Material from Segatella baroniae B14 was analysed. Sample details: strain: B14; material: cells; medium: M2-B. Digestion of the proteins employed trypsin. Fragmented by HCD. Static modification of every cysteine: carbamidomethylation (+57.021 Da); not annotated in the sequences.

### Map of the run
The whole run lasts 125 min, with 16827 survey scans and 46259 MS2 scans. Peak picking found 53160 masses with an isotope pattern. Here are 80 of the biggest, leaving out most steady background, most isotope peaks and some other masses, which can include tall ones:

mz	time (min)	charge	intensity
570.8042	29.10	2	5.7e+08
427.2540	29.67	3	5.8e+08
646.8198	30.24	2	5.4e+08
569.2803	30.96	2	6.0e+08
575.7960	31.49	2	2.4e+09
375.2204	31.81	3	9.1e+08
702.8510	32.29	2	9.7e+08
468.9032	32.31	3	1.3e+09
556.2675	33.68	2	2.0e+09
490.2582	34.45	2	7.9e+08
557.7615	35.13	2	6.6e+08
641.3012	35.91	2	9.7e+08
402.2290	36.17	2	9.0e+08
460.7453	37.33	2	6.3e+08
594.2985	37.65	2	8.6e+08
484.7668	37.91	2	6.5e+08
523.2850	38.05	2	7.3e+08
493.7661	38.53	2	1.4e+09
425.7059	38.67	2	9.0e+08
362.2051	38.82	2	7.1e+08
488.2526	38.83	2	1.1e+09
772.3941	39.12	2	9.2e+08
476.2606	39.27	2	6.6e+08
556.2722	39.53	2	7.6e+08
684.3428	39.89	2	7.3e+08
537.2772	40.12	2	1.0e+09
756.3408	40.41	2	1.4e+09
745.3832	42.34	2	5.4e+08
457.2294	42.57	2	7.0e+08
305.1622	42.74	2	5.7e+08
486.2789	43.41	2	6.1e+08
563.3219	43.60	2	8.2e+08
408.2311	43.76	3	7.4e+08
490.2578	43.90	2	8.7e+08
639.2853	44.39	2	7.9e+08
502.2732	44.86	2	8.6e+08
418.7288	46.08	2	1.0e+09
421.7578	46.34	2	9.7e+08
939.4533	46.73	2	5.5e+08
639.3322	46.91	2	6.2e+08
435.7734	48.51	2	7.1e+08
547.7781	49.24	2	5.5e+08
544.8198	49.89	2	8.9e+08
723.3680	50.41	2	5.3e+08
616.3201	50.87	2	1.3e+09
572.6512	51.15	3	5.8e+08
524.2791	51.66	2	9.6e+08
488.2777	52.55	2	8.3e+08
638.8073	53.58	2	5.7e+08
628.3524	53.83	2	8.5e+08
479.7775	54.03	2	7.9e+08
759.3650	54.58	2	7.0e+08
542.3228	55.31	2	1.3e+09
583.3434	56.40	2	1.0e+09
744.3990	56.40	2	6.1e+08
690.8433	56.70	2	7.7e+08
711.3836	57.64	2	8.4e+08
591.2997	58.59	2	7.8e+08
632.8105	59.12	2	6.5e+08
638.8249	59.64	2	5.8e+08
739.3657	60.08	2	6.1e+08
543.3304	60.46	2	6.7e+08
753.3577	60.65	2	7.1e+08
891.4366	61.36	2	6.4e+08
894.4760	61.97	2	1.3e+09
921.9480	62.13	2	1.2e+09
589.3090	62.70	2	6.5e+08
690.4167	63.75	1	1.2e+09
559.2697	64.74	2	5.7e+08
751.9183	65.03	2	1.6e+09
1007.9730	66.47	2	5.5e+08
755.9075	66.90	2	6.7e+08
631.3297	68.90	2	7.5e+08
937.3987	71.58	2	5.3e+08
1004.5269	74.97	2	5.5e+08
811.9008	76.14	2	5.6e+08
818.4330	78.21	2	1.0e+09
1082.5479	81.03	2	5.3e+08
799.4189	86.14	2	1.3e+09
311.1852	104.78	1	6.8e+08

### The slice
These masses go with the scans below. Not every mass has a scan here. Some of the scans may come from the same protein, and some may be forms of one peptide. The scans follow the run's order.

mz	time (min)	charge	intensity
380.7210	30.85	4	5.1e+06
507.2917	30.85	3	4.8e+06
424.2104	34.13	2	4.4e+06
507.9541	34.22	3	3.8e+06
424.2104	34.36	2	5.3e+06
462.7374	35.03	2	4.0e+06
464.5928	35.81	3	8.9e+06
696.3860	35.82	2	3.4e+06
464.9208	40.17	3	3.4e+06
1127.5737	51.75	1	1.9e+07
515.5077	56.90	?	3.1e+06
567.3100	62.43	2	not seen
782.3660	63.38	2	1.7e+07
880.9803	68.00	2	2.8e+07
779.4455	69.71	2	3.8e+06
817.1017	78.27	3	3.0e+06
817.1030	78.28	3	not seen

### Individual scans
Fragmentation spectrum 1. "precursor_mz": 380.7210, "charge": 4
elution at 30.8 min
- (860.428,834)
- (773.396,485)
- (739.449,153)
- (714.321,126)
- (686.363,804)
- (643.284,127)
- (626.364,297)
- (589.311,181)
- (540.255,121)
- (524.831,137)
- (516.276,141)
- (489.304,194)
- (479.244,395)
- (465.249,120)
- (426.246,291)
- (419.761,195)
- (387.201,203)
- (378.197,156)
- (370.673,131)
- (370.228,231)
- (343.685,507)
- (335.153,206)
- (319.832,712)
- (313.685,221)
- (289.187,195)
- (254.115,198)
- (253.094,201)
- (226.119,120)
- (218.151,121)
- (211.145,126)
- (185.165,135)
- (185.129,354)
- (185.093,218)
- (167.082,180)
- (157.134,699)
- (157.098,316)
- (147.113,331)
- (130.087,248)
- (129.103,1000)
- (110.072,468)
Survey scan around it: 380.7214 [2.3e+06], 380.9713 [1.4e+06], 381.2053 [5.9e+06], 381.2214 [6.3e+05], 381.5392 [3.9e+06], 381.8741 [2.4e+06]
Proposed sequence: NGGDKPLVIHDVKK, 90%
Peak annotations: y1-18 (129.103), Imm-H (110.072), y1 (147.113), y5 (626.364), y1-17 (130.087), y6(2+) (370.228), y5(2+) (313.685), y7(2+) (419.761), y4 (489.304), y6 (739.449), y9(2+) (524.831), internal VIHD (465.249)
Probable second peptide in the scan: IAPSSPYHAAK, charge 3, m/z 381.20; its peaks: b2 (185.129), y2 (218.151), y3 (289.187), y4 (426.246), y5 (589.311), y6 (686.363), y7 (773.396), y8 (860.428)

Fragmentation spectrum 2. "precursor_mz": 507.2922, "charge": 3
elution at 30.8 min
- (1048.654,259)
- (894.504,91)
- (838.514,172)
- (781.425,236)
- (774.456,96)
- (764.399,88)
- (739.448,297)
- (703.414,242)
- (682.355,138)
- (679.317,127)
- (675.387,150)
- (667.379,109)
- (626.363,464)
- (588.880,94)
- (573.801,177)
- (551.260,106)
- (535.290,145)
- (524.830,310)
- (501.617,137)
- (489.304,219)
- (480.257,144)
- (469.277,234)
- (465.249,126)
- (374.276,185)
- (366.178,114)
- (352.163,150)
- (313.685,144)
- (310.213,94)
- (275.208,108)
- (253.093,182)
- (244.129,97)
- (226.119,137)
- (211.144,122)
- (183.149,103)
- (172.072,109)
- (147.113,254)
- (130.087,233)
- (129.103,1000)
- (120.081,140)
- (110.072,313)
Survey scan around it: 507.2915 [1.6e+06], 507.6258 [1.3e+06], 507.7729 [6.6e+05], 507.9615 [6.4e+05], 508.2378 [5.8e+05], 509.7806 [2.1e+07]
Same neutral mass as scan 1, in a different charge state and at about the same time. The peaks in common include that scan's y1, y4, y5, y5(2+), y6 and y9(2+).
Proposed sequence: NGGDKPLVIHDVKK, 99%
Peak annotations: y1-18 (129.103), y5 (626.363), Imm-H (110.072), y9(2+) (524.830), y6 (739.448), y9 (1048.654), y1 (147.113), y13(2+) (703.414), b8 (781.425), y13(3+) (469.277), y1-17 (130.087), y4 (489.304), y3 (374.276), internal HD (253.093), b11(2+) (573.801), y7 (838.514), internal HDV (352.163), internal PLVIHD (675.387), internal HDVK (480.257), y5(2+) (313.685), b7 (682.355), prec-17(3+) (501.617), internal VIHD (465.249), internal PL (211.144), internal IHD (366.178), b2 (172.072), y2 (275.208), b6-18 (551.260), internal PL-28 (183.149), internal DK (244.129), y10(2+) (588.880), internal PLV (310.213), b9 (894.504), b8-17 (764.399)

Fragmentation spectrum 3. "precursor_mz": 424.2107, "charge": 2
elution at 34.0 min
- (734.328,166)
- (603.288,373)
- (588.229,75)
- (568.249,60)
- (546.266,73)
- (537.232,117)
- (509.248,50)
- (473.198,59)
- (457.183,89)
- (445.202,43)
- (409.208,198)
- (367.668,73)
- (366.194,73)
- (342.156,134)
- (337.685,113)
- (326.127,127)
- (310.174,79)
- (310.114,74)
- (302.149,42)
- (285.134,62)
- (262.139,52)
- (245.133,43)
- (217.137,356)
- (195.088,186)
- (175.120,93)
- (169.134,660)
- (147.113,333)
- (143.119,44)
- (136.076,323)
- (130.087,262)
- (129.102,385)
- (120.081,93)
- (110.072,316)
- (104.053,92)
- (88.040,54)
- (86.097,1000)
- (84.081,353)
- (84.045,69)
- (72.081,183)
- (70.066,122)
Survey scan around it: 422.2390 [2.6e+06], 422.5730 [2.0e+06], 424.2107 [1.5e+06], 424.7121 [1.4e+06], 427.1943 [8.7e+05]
Proposed sequence: LMGHFDK, 99%
Peak annotations: Imm-L/I (86.097), y1-18 (129.102), y5 (603.288), a2 (217.137), Imm-K-17 (84.081), y1 (147.113), Imm-H (110.072), y1-17 (130.087), y3 (409.208), internal GH (195.088), y6 (734.328), b6-18(2+) (342.156), internal MGH (326.127), Imm-F (120.081), Imm-M (104.053), internal GHFD (457.183), y6(2+) (367.668), y4 (546.266), internal HF (285.134), internal MGHF (473.198), Imm-D (88.040), y2 (262.139), b2 (245.133), b3 (302.149)

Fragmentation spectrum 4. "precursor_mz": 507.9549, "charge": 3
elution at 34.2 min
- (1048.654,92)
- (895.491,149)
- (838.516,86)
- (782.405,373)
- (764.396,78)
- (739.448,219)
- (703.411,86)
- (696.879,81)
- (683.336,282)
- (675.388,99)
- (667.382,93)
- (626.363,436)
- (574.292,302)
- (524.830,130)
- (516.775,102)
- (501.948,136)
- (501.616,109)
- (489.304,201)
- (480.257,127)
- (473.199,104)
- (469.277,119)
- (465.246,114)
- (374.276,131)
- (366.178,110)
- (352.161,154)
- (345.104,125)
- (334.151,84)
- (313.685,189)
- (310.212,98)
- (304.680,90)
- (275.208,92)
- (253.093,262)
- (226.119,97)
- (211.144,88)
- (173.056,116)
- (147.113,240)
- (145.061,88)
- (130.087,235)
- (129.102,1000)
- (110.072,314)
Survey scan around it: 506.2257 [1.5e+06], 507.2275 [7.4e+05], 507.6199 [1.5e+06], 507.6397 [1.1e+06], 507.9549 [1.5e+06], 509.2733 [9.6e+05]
Proposed sequence: N(deam)GGDKPLVIHDVKK isolated at M+1, 90%
Peak annotations: y1-18 (129.102), y5 (626.363), b8 (782.405), Imm-H (110.072), b11(2+) (574.292), b7 (683.336), internal HD (253.093), y1 (147.113), y1-17 (130.087), y6 (739.448), y4 (489.304), y5(2+) (313.685), internal HDV (352.161), b9 (895.491), prec-17(3+) (501.948), y3 (374.276), y9(2+) (524.830), internal HDVK (480.257), b4 (345.104), y13(3+) (469.277), b2 (173.056), internal VIHD (465.246), internal IHD (366.178), prec-18(3+) (501.616), b5 (473.199), b10(2+) (516.775), internal PLVIHD (675.388), internal PLV (310.212), y2 (275.208), y9 (1048.654), y5-18(2+) (304.680), internal PL (211.144), a2 (145.061), y7 (838.516), y13(2+) (703.411), b8-18 (764.396)

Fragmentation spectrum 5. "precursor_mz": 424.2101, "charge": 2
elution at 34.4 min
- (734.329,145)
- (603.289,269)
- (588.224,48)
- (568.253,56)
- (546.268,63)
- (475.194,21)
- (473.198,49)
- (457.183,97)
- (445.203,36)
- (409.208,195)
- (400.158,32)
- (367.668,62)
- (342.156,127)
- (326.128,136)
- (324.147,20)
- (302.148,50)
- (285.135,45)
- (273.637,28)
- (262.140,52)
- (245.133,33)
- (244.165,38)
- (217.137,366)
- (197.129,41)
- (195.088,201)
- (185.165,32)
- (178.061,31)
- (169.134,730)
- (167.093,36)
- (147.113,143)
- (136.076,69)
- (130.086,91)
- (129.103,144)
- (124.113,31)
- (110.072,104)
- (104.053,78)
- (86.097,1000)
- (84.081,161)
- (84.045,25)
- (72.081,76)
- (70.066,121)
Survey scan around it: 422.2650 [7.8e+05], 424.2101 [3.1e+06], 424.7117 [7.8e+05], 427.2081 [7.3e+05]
Same precursor as scan 3 and at about the same time. The peaks in common include that scan's b2, y1, y2, y3, y4, y5, y6 and y6(2+).
Proposed sequence: LMGHFDK, 99%
Peak annotations: Imm-L/I (86.097), a2 (217.137), y5 (603.289), internal GH (195.088), y3 (409.208), Imm-K-17 (84.081), y6 (734.329), y1-18 (129.103), y1 (147.113), internal MGH (326.128), b6-18(2+) (342.156), Imm-H (110.072), internal GHFD (457.183), y1-17 (130.086), Imm-M (104.053), y4 (546.268), y6(2+) (367.668), y2 (262.140), internal MGHF (473.198), internal HF (285.135), internal GH-28 (167.093), b2 (245.133), y4(2+) (273.637)

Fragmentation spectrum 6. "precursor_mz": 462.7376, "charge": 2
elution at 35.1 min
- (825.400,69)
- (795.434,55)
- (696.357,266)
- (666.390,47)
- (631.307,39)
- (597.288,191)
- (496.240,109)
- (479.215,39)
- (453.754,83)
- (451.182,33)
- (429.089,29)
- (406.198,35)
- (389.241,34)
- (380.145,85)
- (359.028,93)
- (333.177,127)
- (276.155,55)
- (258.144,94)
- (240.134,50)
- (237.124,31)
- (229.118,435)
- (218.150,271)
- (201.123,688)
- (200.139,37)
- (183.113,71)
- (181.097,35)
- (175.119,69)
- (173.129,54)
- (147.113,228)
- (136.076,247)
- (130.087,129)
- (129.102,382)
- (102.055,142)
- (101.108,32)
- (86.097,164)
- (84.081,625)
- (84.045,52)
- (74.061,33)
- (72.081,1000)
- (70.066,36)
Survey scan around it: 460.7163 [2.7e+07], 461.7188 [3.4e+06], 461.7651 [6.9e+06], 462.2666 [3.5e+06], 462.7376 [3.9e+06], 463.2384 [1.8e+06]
Proposed sequence: VEVTYDAK, 99%
Peak annotations: Imm-V (72.081), a2 (201.123), Imm-K-17 (84.081), b2 (229.118), y1-18 (129.102), y2 (218.150), y6 (696.357), Imm-Y (136.076), y1 (147.113), y5 (597.288), Imm-E (102.055), y1-17 (130.087), y3 (333.177), y4 (496.240), internal TYD (380.145), y7 (825.400), Imm-E-18 (84.045), y4-17 (479.215), y2-18 (200.139), Imm-T (74.061), internal TYDA (451.182), Imm-K (101.108)

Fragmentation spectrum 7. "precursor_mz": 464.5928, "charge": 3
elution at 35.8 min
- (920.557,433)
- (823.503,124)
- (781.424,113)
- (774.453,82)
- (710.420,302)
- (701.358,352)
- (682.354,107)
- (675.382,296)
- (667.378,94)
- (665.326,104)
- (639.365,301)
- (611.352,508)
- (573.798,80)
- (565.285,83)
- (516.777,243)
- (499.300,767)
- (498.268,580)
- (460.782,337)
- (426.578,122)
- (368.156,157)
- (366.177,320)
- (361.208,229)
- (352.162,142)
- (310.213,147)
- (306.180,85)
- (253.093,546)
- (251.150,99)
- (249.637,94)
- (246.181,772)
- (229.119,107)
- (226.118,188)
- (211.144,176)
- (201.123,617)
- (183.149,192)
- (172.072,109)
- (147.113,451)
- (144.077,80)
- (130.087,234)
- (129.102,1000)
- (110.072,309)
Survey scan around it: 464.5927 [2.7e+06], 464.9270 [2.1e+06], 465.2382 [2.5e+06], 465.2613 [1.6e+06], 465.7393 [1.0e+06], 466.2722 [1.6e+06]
Compared with scan 2, the neutral mass is about 128.10 Da lighter. Recurring here: scan 2's b2, b7, b8, b11(2+) and y1. Shifted by that mass, divided by the ion's charge: scan 2's y3 to 246.181 (y2 here), y4 to 361.208 (y3 here), y5 to 498.268 (y4 here), y5(2+) to 249.637 (y4(2+) here), y6 to 611.352 (y5 here).
Proposed sequence: NGGDKPLVIHDVK, 99%
Peak annotations: y1-18 (129.102), y2 (246.181), y4 (498.268), internal HD (253.093), y5 (611.352), y1 (147.113), y8 (920.557), y8(2+) (460.782), internal IHD (366.177), Imm-H (110.072), y6 (710.420), y12(2+) (639.365), internal PLVIHD (675.382), y1-17 (130.087), y3 (361.208), internal PL-28 (183.149), internal PL (211.144), internal PLV (310.213), internal HDV (352.162), y7 (823.503), y12(3+) (426.578), b8 (781.424), b2 (172.072), b7 (682.354), b7-17 (665.326), internal IH (251.150), y4(2+) (249.637), y5(2+) (306.180), b11-17(2+) (565.285), a2 (144.077), b11(2+) (573.798)

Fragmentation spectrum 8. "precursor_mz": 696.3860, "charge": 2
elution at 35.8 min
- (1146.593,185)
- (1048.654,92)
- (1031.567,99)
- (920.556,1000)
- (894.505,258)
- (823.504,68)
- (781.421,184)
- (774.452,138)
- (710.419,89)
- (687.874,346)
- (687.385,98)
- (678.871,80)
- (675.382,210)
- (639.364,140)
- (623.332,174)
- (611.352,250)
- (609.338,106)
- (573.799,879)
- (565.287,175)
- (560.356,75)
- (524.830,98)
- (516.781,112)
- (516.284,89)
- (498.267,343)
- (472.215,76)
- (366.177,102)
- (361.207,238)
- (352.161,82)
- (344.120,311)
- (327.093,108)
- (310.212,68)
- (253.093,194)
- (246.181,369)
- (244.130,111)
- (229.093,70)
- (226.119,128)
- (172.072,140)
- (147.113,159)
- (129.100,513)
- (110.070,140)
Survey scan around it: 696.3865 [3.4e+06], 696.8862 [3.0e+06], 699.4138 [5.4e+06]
Same neutral mass as scan 7, in a different charge state and at about the same time. Recurring here: that scan's y2, y3, y4, y5, y6, y7, y8 and y12(2+).
Proposed sequence: NGGDKPLVIHDVK, 99%
Peak annotations: y8 (920.556), b11(2+) (573.799), y2 (246.181), prec-17(2+) (687.874), y4 (498.267), b4 (344.120), b9 (894.505), y5 (611.352), y3 (361.207), internal PLVIHD (675.382), internal HD (253.093), b11 (1146.593), b8 (781.421), b11-17(2+) (565.287), b12(2+) (623.332), y1 (147.113), y12(2+) (639.364), b2 (172.072), Imm-H (110.070), b10(2+) iso1 (516.781), internal DK (244.130), b4-17 (327.093), internal IHD (366.177), b10 (1031.567), y9(2+) (524.830), prec-18(2+) (687.385), y9 (1048.654), y6 (710.419), b10(2+) (516.284), internal HDV (352.161), b5 (472.215), internal PLVIH (560.356), b3 (229.093), internal PLV (310.212), y7 (823.504)

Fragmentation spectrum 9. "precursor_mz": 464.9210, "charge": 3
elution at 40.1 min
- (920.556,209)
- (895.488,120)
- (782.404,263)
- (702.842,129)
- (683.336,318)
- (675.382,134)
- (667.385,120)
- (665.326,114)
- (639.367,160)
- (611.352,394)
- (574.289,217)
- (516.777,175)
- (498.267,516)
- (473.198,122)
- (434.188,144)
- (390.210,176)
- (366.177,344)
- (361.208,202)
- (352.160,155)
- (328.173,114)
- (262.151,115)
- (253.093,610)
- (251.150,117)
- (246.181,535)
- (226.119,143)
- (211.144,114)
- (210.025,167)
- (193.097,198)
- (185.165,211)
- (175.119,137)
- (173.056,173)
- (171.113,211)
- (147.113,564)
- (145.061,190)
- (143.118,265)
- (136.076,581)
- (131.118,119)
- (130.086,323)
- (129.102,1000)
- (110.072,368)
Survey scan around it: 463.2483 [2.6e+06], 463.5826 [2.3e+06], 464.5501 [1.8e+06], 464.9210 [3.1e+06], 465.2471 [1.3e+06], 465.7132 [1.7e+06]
Relative to scan 8, the neutral mass is about 0.98 Da heavier. Shared peaks include that scan's y1, y2, y3, y4, y5, y8 and y12(2+). Moved by the same mass, divided by the ion's charge: that scan's b2 to 173.056, b5 to 473.198, b8 to 782.404, b9 to 895.488, b10(2+) to 516.777.
Proposed sequence: N(deam)GGDKPLVIHDVK, 99%
Peak annotations: y1-18 (129.102), internal HD (253.093), y1 (147.113), y2 (246.181), y4 (498.267), y5 (611.352), Imm-H (110.072), internal IHD (366.177), y1-17 (130.086), b7 (683.336), b8 (782.404), b11(2+) (574.289), y8 (920.556), y3 (361.208), a2 (145.061), b10(2+) (516.777), b2 (173.056), y12(2+) (639.367), internal HDV (352.160), internal PLVIHD (675.382), b5 (473.198), b9 (895.488), internal IH (251.150), internal PL (211.144), b7-18 (665.326)

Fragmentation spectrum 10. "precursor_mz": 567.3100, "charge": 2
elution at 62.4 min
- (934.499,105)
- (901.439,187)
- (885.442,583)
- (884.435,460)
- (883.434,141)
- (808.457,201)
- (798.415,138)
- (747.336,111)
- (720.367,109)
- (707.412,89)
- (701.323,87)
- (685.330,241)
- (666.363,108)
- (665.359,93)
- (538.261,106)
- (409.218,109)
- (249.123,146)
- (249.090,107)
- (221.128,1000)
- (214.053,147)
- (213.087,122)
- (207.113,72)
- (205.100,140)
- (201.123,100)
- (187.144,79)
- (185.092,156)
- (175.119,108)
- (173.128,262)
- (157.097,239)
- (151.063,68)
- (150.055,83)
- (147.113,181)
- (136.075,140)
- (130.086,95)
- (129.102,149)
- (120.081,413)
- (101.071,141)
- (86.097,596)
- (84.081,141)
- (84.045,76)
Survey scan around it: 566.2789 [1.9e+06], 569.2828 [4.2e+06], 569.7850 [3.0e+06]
Proposed sequence: DPITAVYNLK, 90%
Peak annotations: Imm-L/I (86.097), y7 (808.457), y1 (147.113), a2 (185.092), y1-18 (129.102), Imm-K-17 (84.081), Imm-Y (136.075), b2 (213.087), y1-17 (130.086), y6 (707.412)
Probable second peptide in the scan: TM(ox)SLFEAYR, charge 2, m/z 567.27; its peaks: y1 (175.119), b2 (249.090), y3 (409.218), y4 (538.261), y5 (685.330), y6 (798.415), y7 (885.442)

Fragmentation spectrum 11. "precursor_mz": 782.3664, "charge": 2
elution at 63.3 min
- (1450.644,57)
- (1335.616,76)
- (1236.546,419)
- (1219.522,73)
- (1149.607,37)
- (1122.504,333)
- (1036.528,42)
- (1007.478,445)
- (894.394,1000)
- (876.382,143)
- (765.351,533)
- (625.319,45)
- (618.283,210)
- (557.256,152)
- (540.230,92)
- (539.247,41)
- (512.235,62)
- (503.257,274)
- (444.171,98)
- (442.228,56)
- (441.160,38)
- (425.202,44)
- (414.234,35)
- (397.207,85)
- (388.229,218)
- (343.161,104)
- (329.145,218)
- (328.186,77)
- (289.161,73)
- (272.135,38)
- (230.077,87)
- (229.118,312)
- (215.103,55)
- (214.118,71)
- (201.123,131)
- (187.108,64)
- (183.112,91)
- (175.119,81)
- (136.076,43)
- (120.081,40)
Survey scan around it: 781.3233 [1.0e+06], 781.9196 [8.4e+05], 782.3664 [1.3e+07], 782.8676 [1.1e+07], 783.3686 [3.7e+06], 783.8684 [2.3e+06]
Proposed sequence: LDVNDIEFDDVNR, 99%
Peak annotations: y7 (894.394), y6 (765.351), y8 (1007.478), y10 (1236.546), y9 (1122.504), b2 (229.118), y4 (503.257), internal DVN (329.145), y3 (388.229), y5 (618.283), b5 (557.256), y7-18 (876.382), a2 (201.123), internal NDI (343.161), internal DVND (444.171), b5-17 (540.230), internal ND (230.077), y1 (175.119), b3 (328.186), y11 (1335.616), y10-17 (1219.522), y2 (289.161), internal VN (214.118), internal DV-28 (187.108), y12 (1450.644), b4 (442.228), internal DV (215.103), b4-17 (425.202), b5-18 (539.247), Imm-F (120.081), y2-17 (272.135), a4 (414.234)

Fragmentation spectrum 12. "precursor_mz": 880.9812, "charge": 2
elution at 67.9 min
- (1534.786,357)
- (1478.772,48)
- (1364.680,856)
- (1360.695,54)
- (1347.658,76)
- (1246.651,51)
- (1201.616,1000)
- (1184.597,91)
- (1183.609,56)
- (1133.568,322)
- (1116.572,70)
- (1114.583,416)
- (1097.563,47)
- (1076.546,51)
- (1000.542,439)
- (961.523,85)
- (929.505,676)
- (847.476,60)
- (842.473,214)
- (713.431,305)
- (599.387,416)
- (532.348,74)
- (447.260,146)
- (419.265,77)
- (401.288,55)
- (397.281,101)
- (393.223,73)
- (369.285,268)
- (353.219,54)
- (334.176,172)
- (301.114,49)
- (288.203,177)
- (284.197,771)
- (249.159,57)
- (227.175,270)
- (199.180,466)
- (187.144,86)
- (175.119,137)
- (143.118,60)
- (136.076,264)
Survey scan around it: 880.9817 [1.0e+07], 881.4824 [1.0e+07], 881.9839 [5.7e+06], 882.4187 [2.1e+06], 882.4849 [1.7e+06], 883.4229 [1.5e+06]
Proposed sequence: LIGLYSNASENPTILR, 99%
Peak annotations: y11 (1201.616), y12 (1364.680), b3 (284.197), y8 (929.505), a2 (199.180), y9 (1000.542), y5 (599.387), y10 (1114.583), y14 (1534.786), y6 (713.431), b2 (227.175), a4 (369.285), Imm-Y (136.076), y7 (842.473), y2 (288.203), internal GLY (334.176), internal IGLY (447.260), y1 (175.119), b4 (397.281), y11-17 (1184.597), y12-17 (1347.658), y11-18 (1183.609), y3 (401.288), y10-17 (1097.563)

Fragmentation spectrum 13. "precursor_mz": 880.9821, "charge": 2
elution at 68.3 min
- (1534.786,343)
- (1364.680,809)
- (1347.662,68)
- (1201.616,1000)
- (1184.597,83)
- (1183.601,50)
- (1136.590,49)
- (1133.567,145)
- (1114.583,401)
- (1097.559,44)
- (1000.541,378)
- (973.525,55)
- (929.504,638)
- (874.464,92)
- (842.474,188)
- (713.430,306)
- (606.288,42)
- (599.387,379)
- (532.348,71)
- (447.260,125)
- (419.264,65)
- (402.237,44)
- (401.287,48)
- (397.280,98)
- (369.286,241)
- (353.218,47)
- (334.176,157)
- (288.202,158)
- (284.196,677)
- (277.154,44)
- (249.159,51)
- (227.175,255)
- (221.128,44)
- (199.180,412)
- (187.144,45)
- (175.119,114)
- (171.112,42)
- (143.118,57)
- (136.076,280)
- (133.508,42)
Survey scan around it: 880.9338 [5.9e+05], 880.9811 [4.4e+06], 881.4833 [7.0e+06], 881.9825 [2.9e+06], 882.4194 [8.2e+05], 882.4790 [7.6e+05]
Same precursor as scan 12 and at about the same time. The peaks in common include that scan's y6, y7, y8, y9, y10, y11, y12 and y14.
Proposed sequence: LIGLYSNASENPTILR, 99%
Peak annotations: y11 (1201.616), y12 (1364.680), b3 (284.196), y8 (929.504), a2 (199.180), y10 (1114.583), y5 (599.387), y9 (1000.541), y14 (1534.786), y6 (713.430), Imm-Y (136.076), b2 (227.175), a4 (369.286), y7 (842.474), y2 (288.202), internal GLY (334.176), internal IGLY (447.260), y1 (175.119), b4 (397.280), y11-17 (1184.597), y12-17 (1347.662), internal IG-28 (143.118), internal LY-28 (249.159), y11-18 (1183.601), y3 (401.287), y10-17 (1097.559), internal LY (277.154), internal IG (171.112)

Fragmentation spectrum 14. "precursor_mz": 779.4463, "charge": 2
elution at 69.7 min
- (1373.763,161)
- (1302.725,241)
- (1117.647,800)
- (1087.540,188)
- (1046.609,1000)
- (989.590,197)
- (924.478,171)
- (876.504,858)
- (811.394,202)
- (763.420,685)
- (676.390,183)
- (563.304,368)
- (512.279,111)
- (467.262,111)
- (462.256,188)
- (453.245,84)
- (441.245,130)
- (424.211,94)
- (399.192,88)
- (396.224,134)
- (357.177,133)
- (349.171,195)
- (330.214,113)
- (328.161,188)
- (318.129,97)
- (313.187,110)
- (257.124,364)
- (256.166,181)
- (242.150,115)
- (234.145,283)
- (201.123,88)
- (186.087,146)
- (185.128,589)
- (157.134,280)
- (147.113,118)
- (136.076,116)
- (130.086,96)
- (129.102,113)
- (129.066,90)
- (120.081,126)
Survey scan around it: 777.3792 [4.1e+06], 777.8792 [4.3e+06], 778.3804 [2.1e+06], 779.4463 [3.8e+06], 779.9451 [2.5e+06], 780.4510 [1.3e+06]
Proposed sequence: LAAGQAGIISLTLDSK, 99%
Peak annotations: y10 (1046.609), y8 (876.504), y11 (1117.647), y7 (763.420), b2 (185.128), y5 (563.304), internal AGQ (257.124), y2 (234.145), a2 (157.134), y13 (1302.725), y9 (989.590), y3 (349.171), internal AAGQ (328.161), y4 (462.256), y6 (676.390), b3 (256.166), y14 (1373.763), internal GQ (186.087), b5 (441.245), y1 (147.113), internal AGI (242.150), y1-18 (129.102), b6 (512.279), b4 (313.187), y1-17 (130.086), internal AG (129.066), internal IS (201.123)

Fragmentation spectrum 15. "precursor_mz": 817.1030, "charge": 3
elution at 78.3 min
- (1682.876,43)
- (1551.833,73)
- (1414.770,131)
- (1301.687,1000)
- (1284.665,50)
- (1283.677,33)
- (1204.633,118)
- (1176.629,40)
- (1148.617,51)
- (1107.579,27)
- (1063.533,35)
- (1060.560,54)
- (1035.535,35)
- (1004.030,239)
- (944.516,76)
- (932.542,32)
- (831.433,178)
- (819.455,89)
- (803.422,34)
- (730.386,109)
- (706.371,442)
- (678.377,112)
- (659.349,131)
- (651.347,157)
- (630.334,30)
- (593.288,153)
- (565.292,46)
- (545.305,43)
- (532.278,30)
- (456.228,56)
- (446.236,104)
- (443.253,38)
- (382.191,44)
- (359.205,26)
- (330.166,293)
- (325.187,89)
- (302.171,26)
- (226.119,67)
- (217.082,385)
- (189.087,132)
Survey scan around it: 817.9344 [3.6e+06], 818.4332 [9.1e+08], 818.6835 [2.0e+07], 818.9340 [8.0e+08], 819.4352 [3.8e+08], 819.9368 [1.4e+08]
Proposed sequence: SEILPQVMHLPPYLTANVSPSR, 99%
Peak annotations: y12 (1301.687), internal PQVMHL (706.371), b2 (217.082), b3 (330.166), y18(2+) (1004.030), y8 (831.433), y12(2+) (651.347), internal PQVMH (593.288), a2 (189.087), y13 (1414.770), y6 (659.349), y11 (1204.633), y7 (730.386), y4 (446.236), internal PQV (325.187), y9 (944.516), y14 (1551.833), internal PQ (226.119), internal PQVM (456.228), b10 (1148.617), y12-17 (1284.665), internal MHL (382.191), y15 (1682.876), y5 (545.305), b4 (443.253), b9 (1035.535), y12-18 (1283.677), y10 (1107.579), y3 (359.205), a3 (302.171)

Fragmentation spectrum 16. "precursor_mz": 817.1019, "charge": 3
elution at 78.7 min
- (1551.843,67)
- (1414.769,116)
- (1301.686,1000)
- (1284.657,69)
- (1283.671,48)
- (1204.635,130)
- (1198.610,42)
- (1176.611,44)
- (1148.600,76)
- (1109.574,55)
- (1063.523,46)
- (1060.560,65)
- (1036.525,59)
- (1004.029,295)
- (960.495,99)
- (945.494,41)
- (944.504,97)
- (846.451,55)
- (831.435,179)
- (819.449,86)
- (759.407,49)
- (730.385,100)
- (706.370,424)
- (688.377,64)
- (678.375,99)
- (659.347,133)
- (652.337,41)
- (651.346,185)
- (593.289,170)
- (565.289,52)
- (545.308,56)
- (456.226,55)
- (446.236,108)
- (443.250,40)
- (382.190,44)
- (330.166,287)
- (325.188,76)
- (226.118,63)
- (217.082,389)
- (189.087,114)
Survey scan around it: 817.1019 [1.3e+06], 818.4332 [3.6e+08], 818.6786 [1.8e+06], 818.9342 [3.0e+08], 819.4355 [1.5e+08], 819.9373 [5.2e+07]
Same precursor as scan 15 and at about the same time. The peaks in common include that scan's y6, y7, y8, y11, y12, y12(2+), y13 and y18(2+).
Proposed sequence: SEILPQVMHLPPYLTANVSPSR, 99%
Peak annotations: y12 (1301.686), internal PQVMHL (706.370), b2 (217.082), y18(2+) (1004.029), b3 (330.166), y12(2+) (651.346), y8 (831.435), internal PQVMH (593.289), y6 (659.347), y11 (1204.635), y13 (1414.769), a2 (189.087), y4 (446.236), y7 (730.385), internal PQV (325.188), y12-17 (1284.657), internal PQ (226.118), y5 (545.308), internal PQVM (456.226), y12-18 (1283.671), internal MHL (382.190), b4 (443.250)

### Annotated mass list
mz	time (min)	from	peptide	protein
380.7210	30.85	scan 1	NGGDKPLVIHDVKK	HYDIN/VesB/CFA65-like Ig-like domain-containing protein (D8DVM6)
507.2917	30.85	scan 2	NGGDKPLVIHDVKK	HYDIN/VesB/CFA65-like Ig-like domain-containing protein (D8DVM6)
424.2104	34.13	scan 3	LMGHFDK	HYDIN/VesB/CFA65-like Ig-like domain-containing protein (D8DVM6)
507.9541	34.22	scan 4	N(deam)GGDKPLVIHDVKK isolated at M+1	HYDIN/VesB/CFA65-like Ig-like domain-containing protein (D8DVM6)
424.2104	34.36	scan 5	LMGHFDK	HYDIN/VesB/CFA65-like Ig-like domain-containing protein (D8DVM6)
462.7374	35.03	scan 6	VEVTYDAK	HYDIN/VesB/CFA65-like Ig-like domain-containing protein (D8DVM6)
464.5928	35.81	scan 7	NGGDKPLVIHDVK	HYDIN/VesB/CFA65-like Ig-like domain-containing protein (D8DVM6)
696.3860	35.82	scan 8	NGGDKPLVIHDVK	HYDIN/VesB/CFA65-like Ig-like domain-containing protein (D8DVM6)
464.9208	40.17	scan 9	N(deam)GGDKPLVIHDVK	HYDIN/VesB/CFA65-like Ig-like domain-containing protein (D8DVM6)
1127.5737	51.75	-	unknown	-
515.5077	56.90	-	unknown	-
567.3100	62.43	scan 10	DPITAVYNLK	HYDIN/VesB/CFA65-like Ig-like domain-containing protein (D8DVM6)
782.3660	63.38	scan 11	LDVNDIEFDDVNR	HYDIN/VesB/CFA65-like Ig-like domain-containing protein (D8DVM6)
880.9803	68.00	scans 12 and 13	LIGLYSNASENPTILR	HYDIN/VesB/CFA65-like Ig-like domain-containing protein (D8DVM6)
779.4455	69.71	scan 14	LAAGQAGIISLTLDSK	HYDIN/VesB/CFA65-like Ig-like domain-containing protein (D8DVM6)
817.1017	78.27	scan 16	SEILPQVMHLPPYLTANVSPSR	HYDIN/VesB/CFA65-like Ig-like domain-containing protein (D8DVM6)
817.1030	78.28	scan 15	SEILPQVMHLPPYLTANVSPSR	HYDIN/VesB/CFA65-like Ig-like domain-containing protein (D8DVM6)

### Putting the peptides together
- Scans 1, 2, 3, 4, 5, 6, 7, 8, 9, 10, 11, 12, 13, 14, 15 and 16: 9 peptides of HYDIN/VesB/CFA65-like Ig-like domain-containing protein (PBR_1633, D8DVM6, Segatella baroniae). These scans cover residues 40-63, 85-115, 140-152 and 168-205 of its 357 residues.